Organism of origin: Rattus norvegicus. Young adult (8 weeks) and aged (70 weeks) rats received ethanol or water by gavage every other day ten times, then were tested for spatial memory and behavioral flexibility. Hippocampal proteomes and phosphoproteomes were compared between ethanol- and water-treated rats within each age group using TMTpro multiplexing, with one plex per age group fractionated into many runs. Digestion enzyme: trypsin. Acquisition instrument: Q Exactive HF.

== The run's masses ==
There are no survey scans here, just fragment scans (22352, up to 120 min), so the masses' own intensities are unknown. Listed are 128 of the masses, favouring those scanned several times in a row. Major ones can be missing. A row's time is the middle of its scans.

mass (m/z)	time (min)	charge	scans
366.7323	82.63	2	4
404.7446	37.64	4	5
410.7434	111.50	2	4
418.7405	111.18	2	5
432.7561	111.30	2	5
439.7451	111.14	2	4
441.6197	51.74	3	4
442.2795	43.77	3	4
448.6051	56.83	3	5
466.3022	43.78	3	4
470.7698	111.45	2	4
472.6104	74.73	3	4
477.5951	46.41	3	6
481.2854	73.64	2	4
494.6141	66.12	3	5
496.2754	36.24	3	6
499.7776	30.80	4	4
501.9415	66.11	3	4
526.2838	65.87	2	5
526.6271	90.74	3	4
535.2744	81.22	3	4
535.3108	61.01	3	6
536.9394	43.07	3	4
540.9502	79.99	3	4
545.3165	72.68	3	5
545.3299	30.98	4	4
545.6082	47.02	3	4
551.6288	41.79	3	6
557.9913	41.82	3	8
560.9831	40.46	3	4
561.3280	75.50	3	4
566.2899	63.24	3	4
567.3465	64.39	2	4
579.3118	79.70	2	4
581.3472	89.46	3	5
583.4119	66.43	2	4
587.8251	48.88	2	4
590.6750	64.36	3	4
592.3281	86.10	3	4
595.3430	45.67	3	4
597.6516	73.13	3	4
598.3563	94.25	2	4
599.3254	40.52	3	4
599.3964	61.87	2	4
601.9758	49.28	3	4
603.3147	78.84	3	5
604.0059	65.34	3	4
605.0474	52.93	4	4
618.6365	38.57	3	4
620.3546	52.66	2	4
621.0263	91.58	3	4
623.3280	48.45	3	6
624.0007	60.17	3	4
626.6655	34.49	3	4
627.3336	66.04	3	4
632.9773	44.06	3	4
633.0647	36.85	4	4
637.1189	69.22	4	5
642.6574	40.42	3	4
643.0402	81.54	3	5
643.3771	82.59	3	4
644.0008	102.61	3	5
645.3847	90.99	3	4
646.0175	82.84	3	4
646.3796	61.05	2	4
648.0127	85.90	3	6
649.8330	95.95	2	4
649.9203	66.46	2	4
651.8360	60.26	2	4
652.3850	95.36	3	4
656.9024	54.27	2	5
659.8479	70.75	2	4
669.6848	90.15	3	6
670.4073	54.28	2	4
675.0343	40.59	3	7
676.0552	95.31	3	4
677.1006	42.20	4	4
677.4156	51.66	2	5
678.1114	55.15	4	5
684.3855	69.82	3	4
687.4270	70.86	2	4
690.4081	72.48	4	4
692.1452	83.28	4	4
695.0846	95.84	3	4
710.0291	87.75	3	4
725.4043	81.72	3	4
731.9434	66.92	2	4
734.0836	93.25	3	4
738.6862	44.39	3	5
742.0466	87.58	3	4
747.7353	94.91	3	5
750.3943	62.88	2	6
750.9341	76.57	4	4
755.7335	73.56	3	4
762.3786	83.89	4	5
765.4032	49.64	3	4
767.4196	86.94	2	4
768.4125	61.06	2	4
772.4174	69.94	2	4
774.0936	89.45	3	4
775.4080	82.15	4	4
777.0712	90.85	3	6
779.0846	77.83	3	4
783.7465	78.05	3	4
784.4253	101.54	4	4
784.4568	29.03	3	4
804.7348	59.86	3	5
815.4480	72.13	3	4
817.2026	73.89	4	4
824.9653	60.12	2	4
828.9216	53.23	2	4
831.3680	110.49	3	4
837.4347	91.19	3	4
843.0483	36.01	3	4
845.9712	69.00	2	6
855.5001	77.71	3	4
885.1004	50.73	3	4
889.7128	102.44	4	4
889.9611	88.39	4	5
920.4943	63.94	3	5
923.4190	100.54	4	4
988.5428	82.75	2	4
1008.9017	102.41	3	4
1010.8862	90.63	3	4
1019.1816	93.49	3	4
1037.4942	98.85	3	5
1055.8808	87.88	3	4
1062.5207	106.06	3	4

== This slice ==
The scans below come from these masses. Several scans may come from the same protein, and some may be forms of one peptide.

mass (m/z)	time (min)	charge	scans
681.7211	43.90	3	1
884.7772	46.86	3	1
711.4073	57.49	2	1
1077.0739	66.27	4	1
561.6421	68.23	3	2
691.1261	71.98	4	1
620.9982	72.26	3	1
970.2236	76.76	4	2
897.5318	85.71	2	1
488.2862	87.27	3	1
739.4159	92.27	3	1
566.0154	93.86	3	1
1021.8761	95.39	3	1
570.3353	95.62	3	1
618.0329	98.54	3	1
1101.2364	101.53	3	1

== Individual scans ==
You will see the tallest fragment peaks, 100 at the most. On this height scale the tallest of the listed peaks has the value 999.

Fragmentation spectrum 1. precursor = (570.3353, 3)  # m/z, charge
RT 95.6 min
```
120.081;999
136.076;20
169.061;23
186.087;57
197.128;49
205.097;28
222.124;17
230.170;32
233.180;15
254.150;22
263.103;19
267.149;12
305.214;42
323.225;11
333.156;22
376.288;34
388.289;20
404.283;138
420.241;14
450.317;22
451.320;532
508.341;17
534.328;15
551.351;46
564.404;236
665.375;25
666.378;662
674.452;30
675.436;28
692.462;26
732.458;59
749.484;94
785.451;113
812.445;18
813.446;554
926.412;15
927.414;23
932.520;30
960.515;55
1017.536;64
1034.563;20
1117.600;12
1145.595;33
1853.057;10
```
Peptide candidates:
1) [TMTpro]-VFDFFGQIK[TMTpro] (99%)
From: E3 ubiquitin-protein ligase NHLRC1 (Nhlrc1, Q6IMG5)
Labelled peaks:
ion	m/z
imm. F	120.081
internal GQ	186.087
internal FG	205.097
internal FD	263.103
intact tag	305.214
internal FGQ	333.156
a(1)	376.288
b(1)	404.283
y(1)	451.320
b(2)	551.351
y(2)	564.404
b(3)	666.378
y(3)-H2O	674.452
y(3)-NH3	675.436
y(3)	692.462
y(4)-NH3	732.458
y(4)	749.484
a(4)	785.451
b(4)	813.446
a(5)	932.520
b(5)	960.515
b(6)	1017.536
a(7)	1117.600
b(7)	1145.595

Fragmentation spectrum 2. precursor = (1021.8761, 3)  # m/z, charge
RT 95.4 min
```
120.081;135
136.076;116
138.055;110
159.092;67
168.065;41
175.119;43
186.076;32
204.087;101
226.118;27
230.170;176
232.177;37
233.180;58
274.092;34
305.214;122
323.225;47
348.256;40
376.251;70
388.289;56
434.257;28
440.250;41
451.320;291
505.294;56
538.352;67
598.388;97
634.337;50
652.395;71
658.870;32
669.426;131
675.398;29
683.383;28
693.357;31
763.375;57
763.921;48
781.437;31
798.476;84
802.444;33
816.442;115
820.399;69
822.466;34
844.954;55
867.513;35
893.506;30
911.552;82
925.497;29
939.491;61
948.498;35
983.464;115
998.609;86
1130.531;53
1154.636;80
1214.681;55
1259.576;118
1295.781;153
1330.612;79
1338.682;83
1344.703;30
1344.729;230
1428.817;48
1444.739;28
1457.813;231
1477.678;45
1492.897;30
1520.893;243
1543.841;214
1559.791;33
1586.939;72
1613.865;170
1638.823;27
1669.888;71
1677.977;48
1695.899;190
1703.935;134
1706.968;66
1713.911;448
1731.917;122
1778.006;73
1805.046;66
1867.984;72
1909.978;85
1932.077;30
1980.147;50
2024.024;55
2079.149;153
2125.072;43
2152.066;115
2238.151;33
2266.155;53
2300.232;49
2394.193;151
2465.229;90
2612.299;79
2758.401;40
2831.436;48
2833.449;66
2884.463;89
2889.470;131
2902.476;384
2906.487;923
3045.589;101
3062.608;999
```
Peptide candidates:
1) [TMTpro]-AEEEGYFEAFK[TMTpro]NELEAFK[TMTpro] (99%)
From: Hsp90 co-chaperone Cdc37-like 1 (Cdc37l1, Q5XIC3)
Labelled peaks:
ion	m/z
imm. F	120.081
imm. Y	136.076
intact tag	305.214
a(1)	348.256
b(1)	376.251
y(1)	451.320
b(2)	505.294
y(2)	598.388
b(3)	634.337
y(3)-NH3	652.395
y(3)	669.426
b(4)	763.375
y(4)-NH3	781.437
b(5)	820.399
y(9)²⁺	867.513
y(5)	911.552
b(6)	983.464
b(7)	1130.531
y(7)	1154.636
b(8)	1259.576
b(9)	1330.612
b(10)	1477.678
y(8)	1586.939
y(10)	1805.046
b(11)	1909.978
b(12)	2024.024
a(14)	2238.151
b(14)	2266.155

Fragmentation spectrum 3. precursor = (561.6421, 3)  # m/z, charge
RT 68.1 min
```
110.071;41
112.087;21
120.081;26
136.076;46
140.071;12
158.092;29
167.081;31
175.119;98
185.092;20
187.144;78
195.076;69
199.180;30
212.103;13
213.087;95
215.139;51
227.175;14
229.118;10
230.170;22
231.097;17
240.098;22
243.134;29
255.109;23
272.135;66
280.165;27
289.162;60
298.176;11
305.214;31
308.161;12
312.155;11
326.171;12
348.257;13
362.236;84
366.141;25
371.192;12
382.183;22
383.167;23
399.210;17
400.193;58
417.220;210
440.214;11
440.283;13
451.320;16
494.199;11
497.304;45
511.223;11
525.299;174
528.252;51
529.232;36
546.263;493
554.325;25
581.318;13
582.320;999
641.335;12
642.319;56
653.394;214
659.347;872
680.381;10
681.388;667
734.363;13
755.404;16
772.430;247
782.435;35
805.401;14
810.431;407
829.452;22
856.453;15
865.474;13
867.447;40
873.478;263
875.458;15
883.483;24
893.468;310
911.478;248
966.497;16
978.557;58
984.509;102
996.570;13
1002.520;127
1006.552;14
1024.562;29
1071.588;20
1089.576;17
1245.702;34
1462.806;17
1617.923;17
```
Peptide candidates:
1) [TMTpro]-GYGVETLLEQNR (90%)
From: Constitutive coactivator of peroxisome proliferator-activated receptor gamma (Fam120b, A0A0G2K8J8)
Labelled peaks:
ion	m/z
imm. R-NH3	112.087
imm. Y	136.076
y(1)-NH3	158.092
y(1)	175.119
internal TL-CO	187.144
internal LL-CO	199.180
internal ET-H2O	213.087
internal TL	215.139
internal LL	227.175
internal VE	229.118
internal ET	231.097
internal LE	243.134
y(2)-NH3	272.135
y(2)	289.162
intact tag	305.214
b(1)	362.236
internal LEQ	371.192
y(3)-H2O	399.210
y(3)-NH3	400.193
y(3)	417.220
a(2)	497.304
b(2)	525.299
y(4)-H2O	528.252
y(4)-NH3	529.232
y(4)	546.263
a(3)	554.325
b(3)	582.320
y(5)-H2O	641.335
y(5)-NH3	642.319
a(4)	653.394
y(5)	659.347
b(4)	681.388
y(6)-NH3	755.404
y(6)	772.430
a(5)	782.435
b(5)	810.431
y(7)-NH3	856.453
y(7)	873.478
a(6)	883.483
b(6)-H2O	893.468
b(6)	911.478
y(8)-H2O	984.509
a(7)	996.570
y(8)	1002.520
b(7)-H2O	1006.552
b(7)	1024.562

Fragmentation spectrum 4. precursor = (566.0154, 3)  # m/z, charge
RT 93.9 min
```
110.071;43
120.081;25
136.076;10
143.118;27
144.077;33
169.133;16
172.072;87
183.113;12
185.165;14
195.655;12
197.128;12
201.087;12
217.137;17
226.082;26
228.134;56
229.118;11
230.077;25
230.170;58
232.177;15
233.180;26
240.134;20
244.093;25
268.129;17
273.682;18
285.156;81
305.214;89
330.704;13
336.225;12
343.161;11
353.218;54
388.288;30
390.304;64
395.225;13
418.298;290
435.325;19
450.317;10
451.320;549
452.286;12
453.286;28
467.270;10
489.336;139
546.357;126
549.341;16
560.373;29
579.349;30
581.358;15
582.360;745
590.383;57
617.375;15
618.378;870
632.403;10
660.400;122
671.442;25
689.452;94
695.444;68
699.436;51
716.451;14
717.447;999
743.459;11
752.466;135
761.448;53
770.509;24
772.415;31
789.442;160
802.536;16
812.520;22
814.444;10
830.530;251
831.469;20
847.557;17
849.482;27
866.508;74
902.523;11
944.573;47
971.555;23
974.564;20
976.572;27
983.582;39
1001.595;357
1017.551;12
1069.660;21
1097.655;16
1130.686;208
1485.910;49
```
Peptide candidates:
1) [TMTpro]-IAEVLNGLMK[TMTpro] (99%)
From: Kinesin heavy chain isoform 5A (Kif5a, Q6QLM7)
Labelled peaks:
ion	m/z
internal NG-CO	144.077
internal NG	172.072
internal AE	201.087
internal LN	228.134
internal EV	229.118
internal LNG	285.156
intact tag	305.214
a(1)	390.304
b(1)	418.298
y(1)	451.320
b(2)	489.336
y(2)	582.360
a(3)	590.383
b(3)	618.378
a(4)	689.452
y(3)	695.444
b(4)-H2O	699.436
b(4)	717.447
y(4)	752.466
a(5)	802.536
b(5)-H2O	812.520
b(5)	830.530
y(5)-NH3	849.482
y(5)	866.508
b(6)	944.573
b(7)-H2O	983.582
b(7)	1001.595
b(8)-NH3	1097.655

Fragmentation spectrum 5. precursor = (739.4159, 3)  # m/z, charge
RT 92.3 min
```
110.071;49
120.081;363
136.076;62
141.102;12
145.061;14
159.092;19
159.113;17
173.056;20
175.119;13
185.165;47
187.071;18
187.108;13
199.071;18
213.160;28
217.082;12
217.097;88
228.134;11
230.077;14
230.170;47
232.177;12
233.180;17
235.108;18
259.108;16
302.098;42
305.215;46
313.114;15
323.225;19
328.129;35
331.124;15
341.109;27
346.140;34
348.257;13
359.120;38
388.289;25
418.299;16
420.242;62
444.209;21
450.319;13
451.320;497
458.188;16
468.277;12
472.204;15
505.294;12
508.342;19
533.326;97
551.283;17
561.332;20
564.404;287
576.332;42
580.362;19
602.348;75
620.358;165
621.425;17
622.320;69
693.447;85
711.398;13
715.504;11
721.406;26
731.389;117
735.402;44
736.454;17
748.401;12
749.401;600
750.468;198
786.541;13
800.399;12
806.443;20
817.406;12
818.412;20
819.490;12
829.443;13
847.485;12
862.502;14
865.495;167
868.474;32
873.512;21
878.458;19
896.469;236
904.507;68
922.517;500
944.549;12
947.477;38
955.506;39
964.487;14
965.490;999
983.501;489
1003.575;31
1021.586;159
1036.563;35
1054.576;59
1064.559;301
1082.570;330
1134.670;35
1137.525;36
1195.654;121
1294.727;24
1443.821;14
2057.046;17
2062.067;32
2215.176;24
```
Peptide candidates:
1) [TMTpro]-DLSEFSVIVGN[Deamidated]GEIK[TMTpro] (99%)
From: Kinesin heavy chain isoform 5A (Kif5a, Q6QLM7)
Labelled peaks:
ion	m/z
imm. F	120.081
internal GN[Deamidated]-CO	145.061
internal SV-CO	159.113
internal GN[Deamidated]	173.056
internal VI-CO	185.165
internal GE	187.071
internal SV	187.108
internal SE-H2O	199.071
internal VI	213.160
internal SE	217.082
internal FS-H2O	217.097
internal GN[Deamidated]G	230.077
internal FS	235.108
internal N[Deamidated]GE	302.098
intact tag	305.215
internal GN[Deamidated]GE	359.120
b(1)	420.242
y(1)	451.320
b(2)	533.326
y(2)	564.404
b(3)-H2O	602.348
b(3)	620.358
y(3)	693.447
a(4)	721.406
b(4)-H2O	731.389
b(4)	749.401
y(4)	750.468
y(5)-H2O	847.485
y(5)	865.495
a(5)	868.474
b(5)-H2O	878.458
b(5)	896.469
y(6)-H2O	904.507
y(6)	922.517
a(6)	955.506
b(6)-H2O	965.490
b(6)	983.501
y(7)-H2O	1003.575
y(7)	1021.586
a(7)	1054.576
b(7)-H2O	1064.559
b(7)	1082.570
y(8)	1134.670
b(8)	1195.654
b(9)	1294.727

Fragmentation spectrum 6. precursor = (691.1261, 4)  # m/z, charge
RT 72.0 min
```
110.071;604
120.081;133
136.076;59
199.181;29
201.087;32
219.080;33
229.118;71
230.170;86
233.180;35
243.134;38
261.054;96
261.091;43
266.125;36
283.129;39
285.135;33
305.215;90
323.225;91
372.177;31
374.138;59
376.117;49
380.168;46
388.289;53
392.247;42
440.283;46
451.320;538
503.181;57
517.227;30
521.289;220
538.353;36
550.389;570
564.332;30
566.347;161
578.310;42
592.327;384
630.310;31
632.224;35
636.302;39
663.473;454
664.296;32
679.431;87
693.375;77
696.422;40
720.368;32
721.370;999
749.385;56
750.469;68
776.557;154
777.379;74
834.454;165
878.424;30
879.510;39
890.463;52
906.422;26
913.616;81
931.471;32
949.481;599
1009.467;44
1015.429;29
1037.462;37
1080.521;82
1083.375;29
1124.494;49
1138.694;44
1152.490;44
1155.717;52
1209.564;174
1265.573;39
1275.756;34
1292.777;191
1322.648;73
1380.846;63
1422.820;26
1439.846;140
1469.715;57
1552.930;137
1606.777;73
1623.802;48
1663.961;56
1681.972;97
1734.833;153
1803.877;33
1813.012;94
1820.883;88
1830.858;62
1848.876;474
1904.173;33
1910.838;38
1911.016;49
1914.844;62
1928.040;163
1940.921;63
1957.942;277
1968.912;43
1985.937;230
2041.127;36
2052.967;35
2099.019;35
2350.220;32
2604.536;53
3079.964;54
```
Peptide candidates:
1) [TMTpro]-SEAEIDMELFHQNHLIVK[TMTpro] (99%)
From: Nuclear factor of activated T-cells 5 (Nfat5, D3ZGB1)
Labelled peaks:
ion	m/z
imm. H	110.071
imm. F	120.081
internal EA	201.087
internal ID	229.118
internal EI	243.134
internal ME	261.091
internal HQ	266.125
internal FH	285.135
intact tag	305.215
internal DME	376.117
internal HQN	380.168
b(1)	392.247
y(1)	451.320
internal HQNH	517.227
b(2)	521.289
y(2)	550.389
a(3)	564.332
b(3)	592.327
y(3)	663.473
a(4)	693.375
b(4)	721.370
y(4)	776.557
b(5)	834.454
y(5)	913.616
b(6)-H2O	931.471
b(6)	949.481
b(7)	1080.521
y(7)-NH3	1138.694
y(7)	1155.717
b(8)	1209.564
y(8)-NH3	1275.756
y(8)	1292.777
b(9)	1322.648
y(9)-NH3	1422.820
y(9)	1439.846
b(10)	1469.715
y(10)	1552.930
b(11)	1606.777
y(11)-H2O	1663.961
y(11)	1681.972
b(12)	1734.833
y(12)	1813.012
a(13)	1820.883
b(13)-H2O	1830.858
b(13)	1848.876
y(13)-NH3	1911.016
y(13)	1928.040
a(14)	1957.942
b(14)-NH3	1968.912
b(14)	1985.937
y(14)	2041.127
b(15)	2099.019

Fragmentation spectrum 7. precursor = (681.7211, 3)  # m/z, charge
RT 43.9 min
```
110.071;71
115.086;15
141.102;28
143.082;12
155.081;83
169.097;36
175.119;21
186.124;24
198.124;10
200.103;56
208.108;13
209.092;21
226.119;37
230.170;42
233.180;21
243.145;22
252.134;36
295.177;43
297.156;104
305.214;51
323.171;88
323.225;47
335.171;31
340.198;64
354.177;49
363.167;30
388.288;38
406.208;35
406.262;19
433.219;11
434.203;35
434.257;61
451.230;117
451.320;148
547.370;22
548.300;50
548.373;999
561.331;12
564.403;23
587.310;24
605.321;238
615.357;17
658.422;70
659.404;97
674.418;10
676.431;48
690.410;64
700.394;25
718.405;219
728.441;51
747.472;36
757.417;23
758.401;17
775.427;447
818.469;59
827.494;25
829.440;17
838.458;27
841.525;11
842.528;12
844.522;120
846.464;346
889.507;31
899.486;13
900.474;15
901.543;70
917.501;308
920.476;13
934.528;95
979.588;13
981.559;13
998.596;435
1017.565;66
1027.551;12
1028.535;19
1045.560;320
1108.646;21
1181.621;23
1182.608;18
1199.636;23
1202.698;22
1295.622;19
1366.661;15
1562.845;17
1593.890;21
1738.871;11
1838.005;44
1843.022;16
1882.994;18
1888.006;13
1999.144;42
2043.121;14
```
Peptide candidates:
1) [TMTpro]-ENGLGAAQPGPAQPK[TMTpro] (99%)
From: Spire-type actin nucleation factor 1 (Spire1, A0A0G2JZR0)
Labelled peaks:
ion	m/z
internal AA-CO	115.086
internal PA-CO	141.102
internal AA	143.082
internal PG	155.081
internal PA	169.097
internal QP-CO	198.124
internal AQ	200.103
internal QP	226.119
internal PGP	252.134
internal AQP	297.156
intact tag	305.214
internal PGPA	323.171
internal AQPG	354.177
a(1)	406.262
b(1)	434.257
internal PGPAQ	451.230
y(1)	451.320
b(2)	548.300
y(2)	548.373
b(3)-H2O	587.310
b(3)	605.321
y(3)-H2O	658.422
y(3)-NH3	659.404
y(3)	676.431
a(4)	690.410
b(4)-H2O	700.394
b(4)	718.405
y(4)	747.472
b(5)-H2O	757.417
b(5)-NH3	758.401
b(5)	775.427
a(6)	818.469
y(5)-NH3	827.494
b(6)-NH3	829.440
y(5)	844.522
b(6)	846.464
a(7)	889.507
b(7)-H2O	899.486
b(7)-NH3	900.474
y(6)	901.543
b(7)	917.501
y(7)	998.596
a(8)	1017.565
b(8)-H2O	1027.551
b(8)-NH3	1028.535
b(8)	1045.560
b(10)-H2O	1181.621
b(10)-NH3	1182.608
b(10)	1199.636

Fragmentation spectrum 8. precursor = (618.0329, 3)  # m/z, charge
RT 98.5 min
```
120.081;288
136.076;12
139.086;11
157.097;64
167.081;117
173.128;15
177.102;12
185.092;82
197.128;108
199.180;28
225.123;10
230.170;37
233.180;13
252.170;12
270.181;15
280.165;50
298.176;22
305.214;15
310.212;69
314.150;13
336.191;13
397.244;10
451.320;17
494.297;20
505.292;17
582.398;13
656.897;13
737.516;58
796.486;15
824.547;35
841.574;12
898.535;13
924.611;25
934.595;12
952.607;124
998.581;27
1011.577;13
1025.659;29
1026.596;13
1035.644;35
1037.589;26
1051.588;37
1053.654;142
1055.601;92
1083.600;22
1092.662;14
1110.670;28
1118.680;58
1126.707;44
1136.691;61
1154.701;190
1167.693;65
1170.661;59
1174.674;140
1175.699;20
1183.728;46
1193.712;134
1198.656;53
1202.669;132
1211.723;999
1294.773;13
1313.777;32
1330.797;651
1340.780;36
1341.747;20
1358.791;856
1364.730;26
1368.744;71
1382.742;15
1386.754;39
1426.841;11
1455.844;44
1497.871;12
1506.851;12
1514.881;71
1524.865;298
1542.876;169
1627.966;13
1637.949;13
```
Peptide candidates: no reliable match

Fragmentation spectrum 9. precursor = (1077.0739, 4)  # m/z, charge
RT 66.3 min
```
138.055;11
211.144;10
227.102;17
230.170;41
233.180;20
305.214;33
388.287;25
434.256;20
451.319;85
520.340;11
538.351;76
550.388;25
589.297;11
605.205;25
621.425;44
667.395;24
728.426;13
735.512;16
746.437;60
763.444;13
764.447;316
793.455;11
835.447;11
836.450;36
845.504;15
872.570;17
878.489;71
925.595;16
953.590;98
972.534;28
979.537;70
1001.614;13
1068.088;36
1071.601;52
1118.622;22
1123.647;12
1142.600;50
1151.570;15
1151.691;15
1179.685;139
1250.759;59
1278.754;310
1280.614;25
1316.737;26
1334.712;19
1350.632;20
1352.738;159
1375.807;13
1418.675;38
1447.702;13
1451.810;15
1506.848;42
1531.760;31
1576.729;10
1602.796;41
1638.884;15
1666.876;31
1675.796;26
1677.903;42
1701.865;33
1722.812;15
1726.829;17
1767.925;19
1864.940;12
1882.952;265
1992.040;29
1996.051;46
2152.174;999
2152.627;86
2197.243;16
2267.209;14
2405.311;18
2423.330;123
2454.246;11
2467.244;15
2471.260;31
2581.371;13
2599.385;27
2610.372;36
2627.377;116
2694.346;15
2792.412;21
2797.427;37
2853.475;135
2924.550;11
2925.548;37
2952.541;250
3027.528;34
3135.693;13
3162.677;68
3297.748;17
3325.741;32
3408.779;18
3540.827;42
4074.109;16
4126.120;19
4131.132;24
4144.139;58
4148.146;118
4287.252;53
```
Peptide candidates:
1) [TMTpro]-ESK[TMTpro]PEVPMC[Carbamidomethyl]TDPESK[TMTpro]PEVPLYTNPESK[TMTpro] (99%)
From: Constitutive coactivator of peroxisome proliferator-activated receptor gamma (Fam120b, A0A0G2K8J8)
Labelled peaks:
ion	m/z
intact tag	305.214
b(1)	434.256
y(1)	451.319
y(2)-H2O	520.340
y(2)	538.351
internal PLYTN	589.297
internal PMC[Carbamidomethyl]TD	605.205
y(3)	667.395
y(4)-H2O	746.437
y(4)	764.447
y(5)	878.489
a(3)	925.595
b(3)	953.590
internal PESK[TMTpro]PE	972.534
y(6)	979.537
y(7)	1142.600
a(5)	1151.691
b(5)	1179.685
a(6)	1250.759
b(6)	1278.754
y(9)	1352.738
b(7)	1375.807
y(10)	1451.810
b(8)	1506.848
a(9)	1638.884
b(9)	1666.876
y(12)	1677.903
b(10)	1767.925
b(11)-H2O	1864.940
b(11)	1882.952
y(14)	2197.243
y(16)-H2O	2405.311
y(16)	2423.330
b(15)-H2O	2610.372
y(21)	3027.528

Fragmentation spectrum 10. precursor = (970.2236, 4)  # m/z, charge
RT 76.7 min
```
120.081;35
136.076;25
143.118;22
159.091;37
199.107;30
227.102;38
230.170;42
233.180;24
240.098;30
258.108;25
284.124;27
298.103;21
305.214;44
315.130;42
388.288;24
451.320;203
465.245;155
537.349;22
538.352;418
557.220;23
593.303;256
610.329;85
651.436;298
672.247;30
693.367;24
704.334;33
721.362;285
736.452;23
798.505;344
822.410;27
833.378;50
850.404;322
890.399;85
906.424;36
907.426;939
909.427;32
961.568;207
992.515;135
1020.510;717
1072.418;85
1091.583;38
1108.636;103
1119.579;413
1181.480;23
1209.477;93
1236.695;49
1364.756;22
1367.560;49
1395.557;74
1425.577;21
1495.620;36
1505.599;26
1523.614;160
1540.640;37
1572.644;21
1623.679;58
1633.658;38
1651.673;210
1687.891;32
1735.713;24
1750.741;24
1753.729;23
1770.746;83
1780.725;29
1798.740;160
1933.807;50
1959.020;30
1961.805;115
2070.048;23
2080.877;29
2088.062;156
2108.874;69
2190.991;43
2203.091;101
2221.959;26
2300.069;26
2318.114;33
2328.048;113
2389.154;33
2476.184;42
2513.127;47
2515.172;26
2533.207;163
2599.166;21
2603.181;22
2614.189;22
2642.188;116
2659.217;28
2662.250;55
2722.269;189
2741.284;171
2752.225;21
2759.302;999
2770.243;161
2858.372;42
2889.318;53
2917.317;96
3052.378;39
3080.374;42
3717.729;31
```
Peptide candidates:
1) [TMTpro]-C[Carbamidomethyl]QQEGLVPEGSADDERDHWQQFYFLSK[TMTpro] (99%)
From: F-box protein 2 (Fbxo2, A0A8I6A9Y7)
Labelled peaks:
ion	m/z
imm. F	120.081
imm. Y	136.076
imm. W	159.091
internal PE-CO	199.107
internal PE	227.102
internal QE-H2O	240.098
internal QE	258.108
internal PEG	284.124
intact tag	305.214
internal QEG	315.130
y(1)	451.320
b(1)	465.245
y(2)	538.352
internal PEGSAD	557.220
b(2)	593.303
y(3)	651.436
a(3)	693.367
b(3)-NH3	704.334
b(3)	721.362
y(4)	798.505
a(4)	822.410
b(4)-NH3	833.378
b(4)	850.404
b(5)-NH3	890.399
b(5)	907.426
y(5)	961.568
a(6)	992.515
b(6)	1020.510
a(7)	1091.583
y(6)	1108.636
b(7)	1119.579
y(7)	1236.695
y(8)	1364.756
y(10)	1687.891
y(12)	1959.020
y(13)-H2O	2070.048
y(13)	2088.062
b(17)	2190.991
y(14)	2203.091
y(15)	2318.114
b(18)	2328.048
y(16)	2389.154
y(17)	2476.184
y(18)	2533.207
a(20)	2614.189
b(20)	2642.188
y(19)	2662.250
y(20)-H2O	2741.284
b(21)-H2O	2752.225
y(20)	2759.302
b(21)	2770.243
y(21)	2858.372
a(22)	2889.318
b(22)	2917.317
a(23)	3052.378
b(23)	3080.374

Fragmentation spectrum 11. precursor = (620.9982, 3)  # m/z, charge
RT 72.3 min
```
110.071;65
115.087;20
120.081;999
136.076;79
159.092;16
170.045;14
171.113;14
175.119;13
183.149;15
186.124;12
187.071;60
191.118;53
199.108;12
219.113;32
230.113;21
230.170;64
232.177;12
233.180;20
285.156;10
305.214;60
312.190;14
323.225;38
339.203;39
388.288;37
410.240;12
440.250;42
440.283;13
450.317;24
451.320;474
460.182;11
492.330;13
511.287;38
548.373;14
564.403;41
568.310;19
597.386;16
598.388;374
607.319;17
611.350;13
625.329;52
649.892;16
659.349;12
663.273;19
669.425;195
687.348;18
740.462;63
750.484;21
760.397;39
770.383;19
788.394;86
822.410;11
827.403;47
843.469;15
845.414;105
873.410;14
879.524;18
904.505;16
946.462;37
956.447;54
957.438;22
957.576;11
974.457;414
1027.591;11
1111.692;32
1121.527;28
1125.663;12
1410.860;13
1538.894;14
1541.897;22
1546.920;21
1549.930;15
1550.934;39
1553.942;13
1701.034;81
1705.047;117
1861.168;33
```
Peptide candidates:
1) TPIQAGGYGEFAAFK[TMTpro] (99%)
From: non-specific serine/threonine protein kinase (Braf, A0ABK0LDY4)
Labelled peaks:
ion	m/z
imm. F	120.081
imm. Y	136.076
a(2)	171.113
internal GE	187.071
internal FA-CO	191.118
b(2)	199.108
internal FA	219.113
intact tag	305.214
b(3)	312.190
internal PIQ	339.203
internal PIQA	410.240
b(4)	440.250
y(1)	451.320
b(5)	511.287
b(6)	568.310
y(2)	598.388
b(7)-H2O	607.319
b(7)	625.329
y(3)	669.425
y(4)	740.462
a(8)	760.397
b(8)-H2O	770.383
b(8)	788.394
b(9)-H2O	827.403
b(9)	845.414
a(10)	946.462
b(10)-H2O	956.447
b(10)-NH3	957.438
b(10)	974.457
b(11)	1121.527

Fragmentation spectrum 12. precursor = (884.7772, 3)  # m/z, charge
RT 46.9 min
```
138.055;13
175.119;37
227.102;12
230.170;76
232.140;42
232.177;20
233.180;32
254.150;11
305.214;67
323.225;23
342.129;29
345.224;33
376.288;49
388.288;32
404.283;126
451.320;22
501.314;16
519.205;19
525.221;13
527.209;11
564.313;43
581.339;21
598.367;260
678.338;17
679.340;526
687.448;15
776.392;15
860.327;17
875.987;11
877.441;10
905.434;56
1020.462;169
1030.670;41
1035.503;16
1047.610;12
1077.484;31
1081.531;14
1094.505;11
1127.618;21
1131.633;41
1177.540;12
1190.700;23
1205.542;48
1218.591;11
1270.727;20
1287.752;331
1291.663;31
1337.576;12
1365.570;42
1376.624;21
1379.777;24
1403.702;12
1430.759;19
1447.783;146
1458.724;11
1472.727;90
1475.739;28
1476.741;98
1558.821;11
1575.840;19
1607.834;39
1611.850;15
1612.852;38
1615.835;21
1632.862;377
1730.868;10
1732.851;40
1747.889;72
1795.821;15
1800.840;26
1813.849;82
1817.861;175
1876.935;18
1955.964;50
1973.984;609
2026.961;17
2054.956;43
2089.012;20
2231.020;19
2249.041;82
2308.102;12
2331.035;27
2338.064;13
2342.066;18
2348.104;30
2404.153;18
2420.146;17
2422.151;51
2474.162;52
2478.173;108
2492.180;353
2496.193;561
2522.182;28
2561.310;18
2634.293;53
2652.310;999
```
Peptide candidates:
1) [TMTpro]-VC[Carbamidomethyl]DPEDGQC[Carbamidomethyl]PC[Carbamidomethyl]K[TMTpro]PGVIGR (99%)
From: Cadherin EGF LAG seven-pass G-type receptor 2 (Celsr2, Q9QYP2)
Labelled peaks:
ion	m/z
y(1)	175.119
internal PE	227.102
y(2)	232.140
internal PGV	254.150
intact tag	305.214
internal DPE	342.129
y(3)	345.224
a(1)	376.288
b(1)	404.283
y(5)	501.314
internal PEDGQ	527.209
b(2)	564.313
y(6)-NH3	581.339
y(6)	598.367
b(3)	679.340
b(4)	776.392
a(5)	877.441
b(5)	905.434
b(6)	1020.462
y(7)	1030.670
b(7)	1077.484
a(8)	1177.540
y(8)	1190.700
b(8)	1205.542
y(9)-NH3	1270.727
y(9)	1287.752
a(9)	1337.576
b(9)	1365.570
y(10)-NH3	1430.759
y(10)	1447.783
y(11)-NH3	1558.821
y(11)	1575.840
y(12)-NH3	1615.835
y(12)	1632.862
y(13)-NH3	1730.868
y(13)	1747.889
y(14)	1876.935
y(15)-H2O	1955.964
y(15)	1973.984
a(12)	2026.961
b(12)	2054.956
y(16)	2089.012
y(17)-H2O	2231.020
y(17)	2249.041
b(15)	2308.102
b(16)-NH3	2404.153
precursor	2652.310

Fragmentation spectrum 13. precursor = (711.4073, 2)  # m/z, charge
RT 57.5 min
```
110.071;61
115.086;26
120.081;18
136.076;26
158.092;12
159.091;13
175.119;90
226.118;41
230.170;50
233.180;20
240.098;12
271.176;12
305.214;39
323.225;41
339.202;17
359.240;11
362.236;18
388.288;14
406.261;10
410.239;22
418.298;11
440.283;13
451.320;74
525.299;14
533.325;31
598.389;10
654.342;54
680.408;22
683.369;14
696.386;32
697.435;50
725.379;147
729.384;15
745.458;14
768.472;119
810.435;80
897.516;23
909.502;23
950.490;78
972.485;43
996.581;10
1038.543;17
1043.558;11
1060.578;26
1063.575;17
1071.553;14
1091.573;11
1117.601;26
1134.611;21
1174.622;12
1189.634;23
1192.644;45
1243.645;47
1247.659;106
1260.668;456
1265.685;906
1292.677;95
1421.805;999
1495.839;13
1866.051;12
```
Peptide candidates:
1) [TMTpro]-GYEAPQIALR (99%)
From: Calcium binding protein 39-like (Cab39l, F7FIZ4)
Labelled peaks:
ion	m/z
imm. Y	136.076
y(1)-NH3	158.092
y(1)	175.119
y(2)-NH3	271.176
intact tag	305.214
y(3)	359.240
b(1)	362.236
b(2)	525.299
b(3)	654.342
y(6)-NH3	680.408
y(6)	697.435
b(4)	725.379
y(7)	768.472
y(8)	897.516
b(6)	950.490
y(9)-NH3	1043.558
y(9)	1060.578
b(7)	1063.575
b(8)	1134.611
precursor	1421.805

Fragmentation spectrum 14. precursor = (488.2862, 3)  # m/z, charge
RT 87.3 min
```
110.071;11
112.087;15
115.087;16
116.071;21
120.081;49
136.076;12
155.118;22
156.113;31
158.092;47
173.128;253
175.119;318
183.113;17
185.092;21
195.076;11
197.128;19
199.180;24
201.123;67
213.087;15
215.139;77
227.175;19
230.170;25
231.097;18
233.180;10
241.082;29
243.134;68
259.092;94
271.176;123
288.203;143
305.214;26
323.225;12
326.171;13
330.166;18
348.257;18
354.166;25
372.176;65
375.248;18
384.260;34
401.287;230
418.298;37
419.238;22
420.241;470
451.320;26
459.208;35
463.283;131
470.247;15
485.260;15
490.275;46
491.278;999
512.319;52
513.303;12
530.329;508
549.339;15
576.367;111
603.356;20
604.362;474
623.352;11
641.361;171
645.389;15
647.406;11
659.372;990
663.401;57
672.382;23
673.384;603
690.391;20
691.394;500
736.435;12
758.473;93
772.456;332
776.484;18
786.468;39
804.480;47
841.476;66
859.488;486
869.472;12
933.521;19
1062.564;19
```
Peptide candidates:
1) [TMTpro]-DALSLEEILR (99%)
From: Spire-type actin nucleation factor 1 (Spire1, A0A0G2JZR0)
Labelled peaks:
ion	m/z
imm. R-NH3	112.087
y(1)-NH3	158.092
internal LS-CO	173.128
y(1)	175.119
internal LS-H2O	183.113
internal IL-CO	199.180
internal LS	201.123
internal LE-CO	215.139
internal IL	227.175
internal EE-CO	231.097
internal EE-H2O	241.082
internal LE	243.134
internal EE	259.092
y(2)-NH3	271.176
y(2)	288.203
intact tag	305.214
internal SLE	330.166
internal LEE-H2O	354.166
internal LEE	372.176
y(3)-NH3	384.260
y(3)	401.287
b(1)	420.241
internal SLEE	459.208
a(2)	463.283
internal LEEI	485.260
b(2)	491.278
y(4)-H2O	512.319
y(4)-NH3	513.303
y(4)	530.329
a(3)	576.367
b(3)	604.362
y(5)-H2O	641.361
y(5)	659.372
a(4)	663.401
b(4)-H2O	673.384
b(4)	691.394
y(6)	772.456
a(5)	776.484
b(5)-H2O	786.468
b(5)	804.480
y(7)-H2O	841.476
y(7)	859.488
b(6)	933.521
b(7)	1062.564

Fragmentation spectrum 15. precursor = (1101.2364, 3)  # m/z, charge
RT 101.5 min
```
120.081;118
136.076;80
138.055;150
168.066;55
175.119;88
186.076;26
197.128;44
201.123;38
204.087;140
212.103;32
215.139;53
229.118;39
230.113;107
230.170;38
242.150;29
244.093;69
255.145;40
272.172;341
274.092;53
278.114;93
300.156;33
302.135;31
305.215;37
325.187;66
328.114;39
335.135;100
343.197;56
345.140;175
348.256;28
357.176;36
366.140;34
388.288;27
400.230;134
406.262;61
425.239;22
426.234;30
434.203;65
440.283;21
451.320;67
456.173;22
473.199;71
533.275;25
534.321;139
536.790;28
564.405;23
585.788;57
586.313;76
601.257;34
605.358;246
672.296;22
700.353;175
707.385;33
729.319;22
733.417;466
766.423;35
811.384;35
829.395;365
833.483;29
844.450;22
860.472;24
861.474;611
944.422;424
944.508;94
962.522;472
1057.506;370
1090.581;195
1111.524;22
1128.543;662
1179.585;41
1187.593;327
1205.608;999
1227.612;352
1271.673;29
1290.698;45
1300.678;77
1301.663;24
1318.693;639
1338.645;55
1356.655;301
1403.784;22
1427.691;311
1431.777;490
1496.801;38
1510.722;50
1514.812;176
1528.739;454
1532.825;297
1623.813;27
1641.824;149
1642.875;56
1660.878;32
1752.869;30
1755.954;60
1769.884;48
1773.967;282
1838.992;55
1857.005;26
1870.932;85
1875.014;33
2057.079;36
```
Peptide candidates:
1) [TMTpro]-TQAQQTQDLLTQLTAEVAIDENWQPR (99%)
From: Zinc finger FYVE-type containing 19 (Zfyve19, A0A8I6GL48)
Labelled peaks:
ion	m/z
y(1)	175.119
internal LT-H2O	197.128
internal DL-CO	201.123
internal QT-H2O	212.103
internal LT	215.139
internal DL	229.118
internal QT	230.113
internal QL	242.150
internal QD	244.093
y(2)-NH3	255.145
y(2)	272.172
internal AEV	300.156
internal TAE	302.135
intact tag	305.215
internal LTQ-H2O	325.187
internal LTQ	343.197
internal TQD	345.140
internal QDL	357.176
y(3)	400.230
b(1)	406.262
internal QTQD	473.199
b(2)	534.321
y(4)	586.313
b(3)	605.358
y(5)	700.353
b(4)	733.417
y(6)-H2O	811.384
y(6)	829.395
a(5)	833.483
b(5)-NH3	844.450
b(5)	861.474
y(7)	944.422
b(6)-H2O	944.508
b(6)	962.522
y(8)	1057.506
b(7)	1090.581
y(9)-NH3	1111.524
y(9)	1128.543
b(8)-H2O	1187.593
b(8)	1205.608
y(10)	1227.612
a(9)	1290.698
b(9)-H2O	1300.678
b(9)-NH3	1301.663
b(9)	1318.693
y(11)-H2O	1338.645
y(11)	1356.655
a(10)	1403.784
y(12)	1427.691
b(10)	1431.777
y(13)-H2O	1510.722
b(11)-H2O	1514.812
y(13)	1528.739
b(11)	1532.825
y(14)-H2O	1623.813
y(14)	1641.824
b(12)-H2O	1642.875
b(12)	1660.878
y(15)-NH3	1752.869
b(13)-H2O	1755.954
y(15)	1769.884
b(13)	1773.967
b(14)-H2O	1857.005
y(16)	1870.932
b(14)	1875.014
b(16)-H2O	2057.079

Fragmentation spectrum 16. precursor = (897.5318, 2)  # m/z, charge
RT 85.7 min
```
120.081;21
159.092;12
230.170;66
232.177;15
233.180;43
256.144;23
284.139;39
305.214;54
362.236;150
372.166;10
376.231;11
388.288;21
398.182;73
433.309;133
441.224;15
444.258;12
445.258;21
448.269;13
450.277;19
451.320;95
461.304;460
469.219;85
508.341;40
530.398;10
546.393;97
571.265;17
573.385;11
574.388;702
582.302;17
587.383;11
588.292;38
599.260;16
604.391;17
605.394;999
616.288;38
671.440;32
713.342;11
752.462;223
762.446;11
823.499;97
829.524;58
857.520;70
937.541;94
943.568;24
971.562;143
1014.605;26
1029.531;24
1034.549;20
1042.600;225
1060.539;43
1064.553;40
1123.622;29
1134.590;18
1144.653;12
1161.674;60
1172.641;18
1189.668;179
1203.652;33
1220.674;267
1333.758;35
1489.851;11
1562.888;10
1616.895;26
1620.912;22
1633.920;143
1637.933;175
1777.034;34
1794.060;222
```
Peptide candidates: no confident match

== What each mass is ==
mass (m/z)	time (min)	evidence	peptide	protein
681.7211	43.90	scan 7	[TMTpro]-ENGLGAAQPGPAQPK[TMTpro]	Spire1
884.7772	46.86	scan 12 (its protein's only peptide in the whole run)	[TMTpro]-VC[Carbamidomethyl]DPEDGQC[Carbamidomethyl]PC[Carbamidomethyl]K[TMTpro]PGVIGR	Celsr2 (rests on one peptide)
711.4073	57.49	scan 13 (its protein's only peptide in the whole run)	[TMTpro]-GYEAPQIALR	Cab39l (rests on one peptide)
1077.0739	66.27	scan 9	[TMTpro]-ESK[TMTpro]PEVPMC[Carbamidomethyl]TDPESK[TMTpro]PEVPLYTNPESK[TMTpro]	Fam120b
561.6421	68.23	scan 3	[TMTpro]-GYGVETLLEQNR	Fam120b
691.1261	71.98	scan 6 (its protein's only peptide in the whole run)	[TMTpro]-SEAEIDMELFHQNHLIVK[TMTpro]	Nfat5 (rests on one peptide)
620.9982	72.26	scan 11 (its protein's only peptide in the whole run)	TPIQAGGYGEFAAFK[TMTpro]	Braf (rests on one peptide)
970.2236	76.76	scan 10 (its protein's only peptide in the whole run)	[TMTpro]-C[Carbamidomethyl]QQEGLVPEGSADDERDHWQQFYFLSK[TMTpro]	Fbxo2 (rests on one peptide)
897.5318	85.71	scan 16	not assigned	-
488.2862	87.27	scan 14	[TMTpro]-DALSLEEILR	Spire1
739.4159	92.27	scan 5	[TMTpro]-DLSEFSVIVGN[Deamidated]GEIK[TMTpro]	Kif5a
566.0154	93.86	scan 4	[TMTpro]-IAEVLNGLMK[TMTpro]	Kif5a
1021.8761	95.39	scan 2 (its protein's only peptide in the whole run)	[TMTpro]-AEEEGYFEAFK[TMTpro]NELEAFK[TMTpro]	Cdc37l1 (rests on one peptide)
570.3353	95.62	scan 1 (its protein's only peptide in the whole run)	[TMTpro]-VFDFFGQIK[TMTpro]	Nhlrc1 (rests on one peptide)
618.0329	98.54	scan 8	not assigned	-
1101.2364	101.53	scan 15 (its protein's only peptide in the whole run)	[TMTpro]-TQAQQTQDLLTQLTAEVAIDENWQPR	Zfyve19 (rests on one peptide)

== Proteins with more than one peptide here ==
- Scans 3 and 9: 2 peptides of Constitutive coactivator of peroxisome proliferator-activated receptor gamma (Fam120b, A0A0G2K8J8). These scans cover residues 381-407 and 697-708 of its 789 residues.
- Scans 4 and 5: 2 peptides of Kinesin heavy chain isoform 5A (Kif5a, Q6QLM7). These scans cover residues 547-571 of its 1027 residues.
- Scans 7 and 14: 2 peptides of Spire-type actin nucleation factor 1 (Spire1, A0A0G2JZR0). These scans cover residues 22-31 and 421-435 of its 798 residues.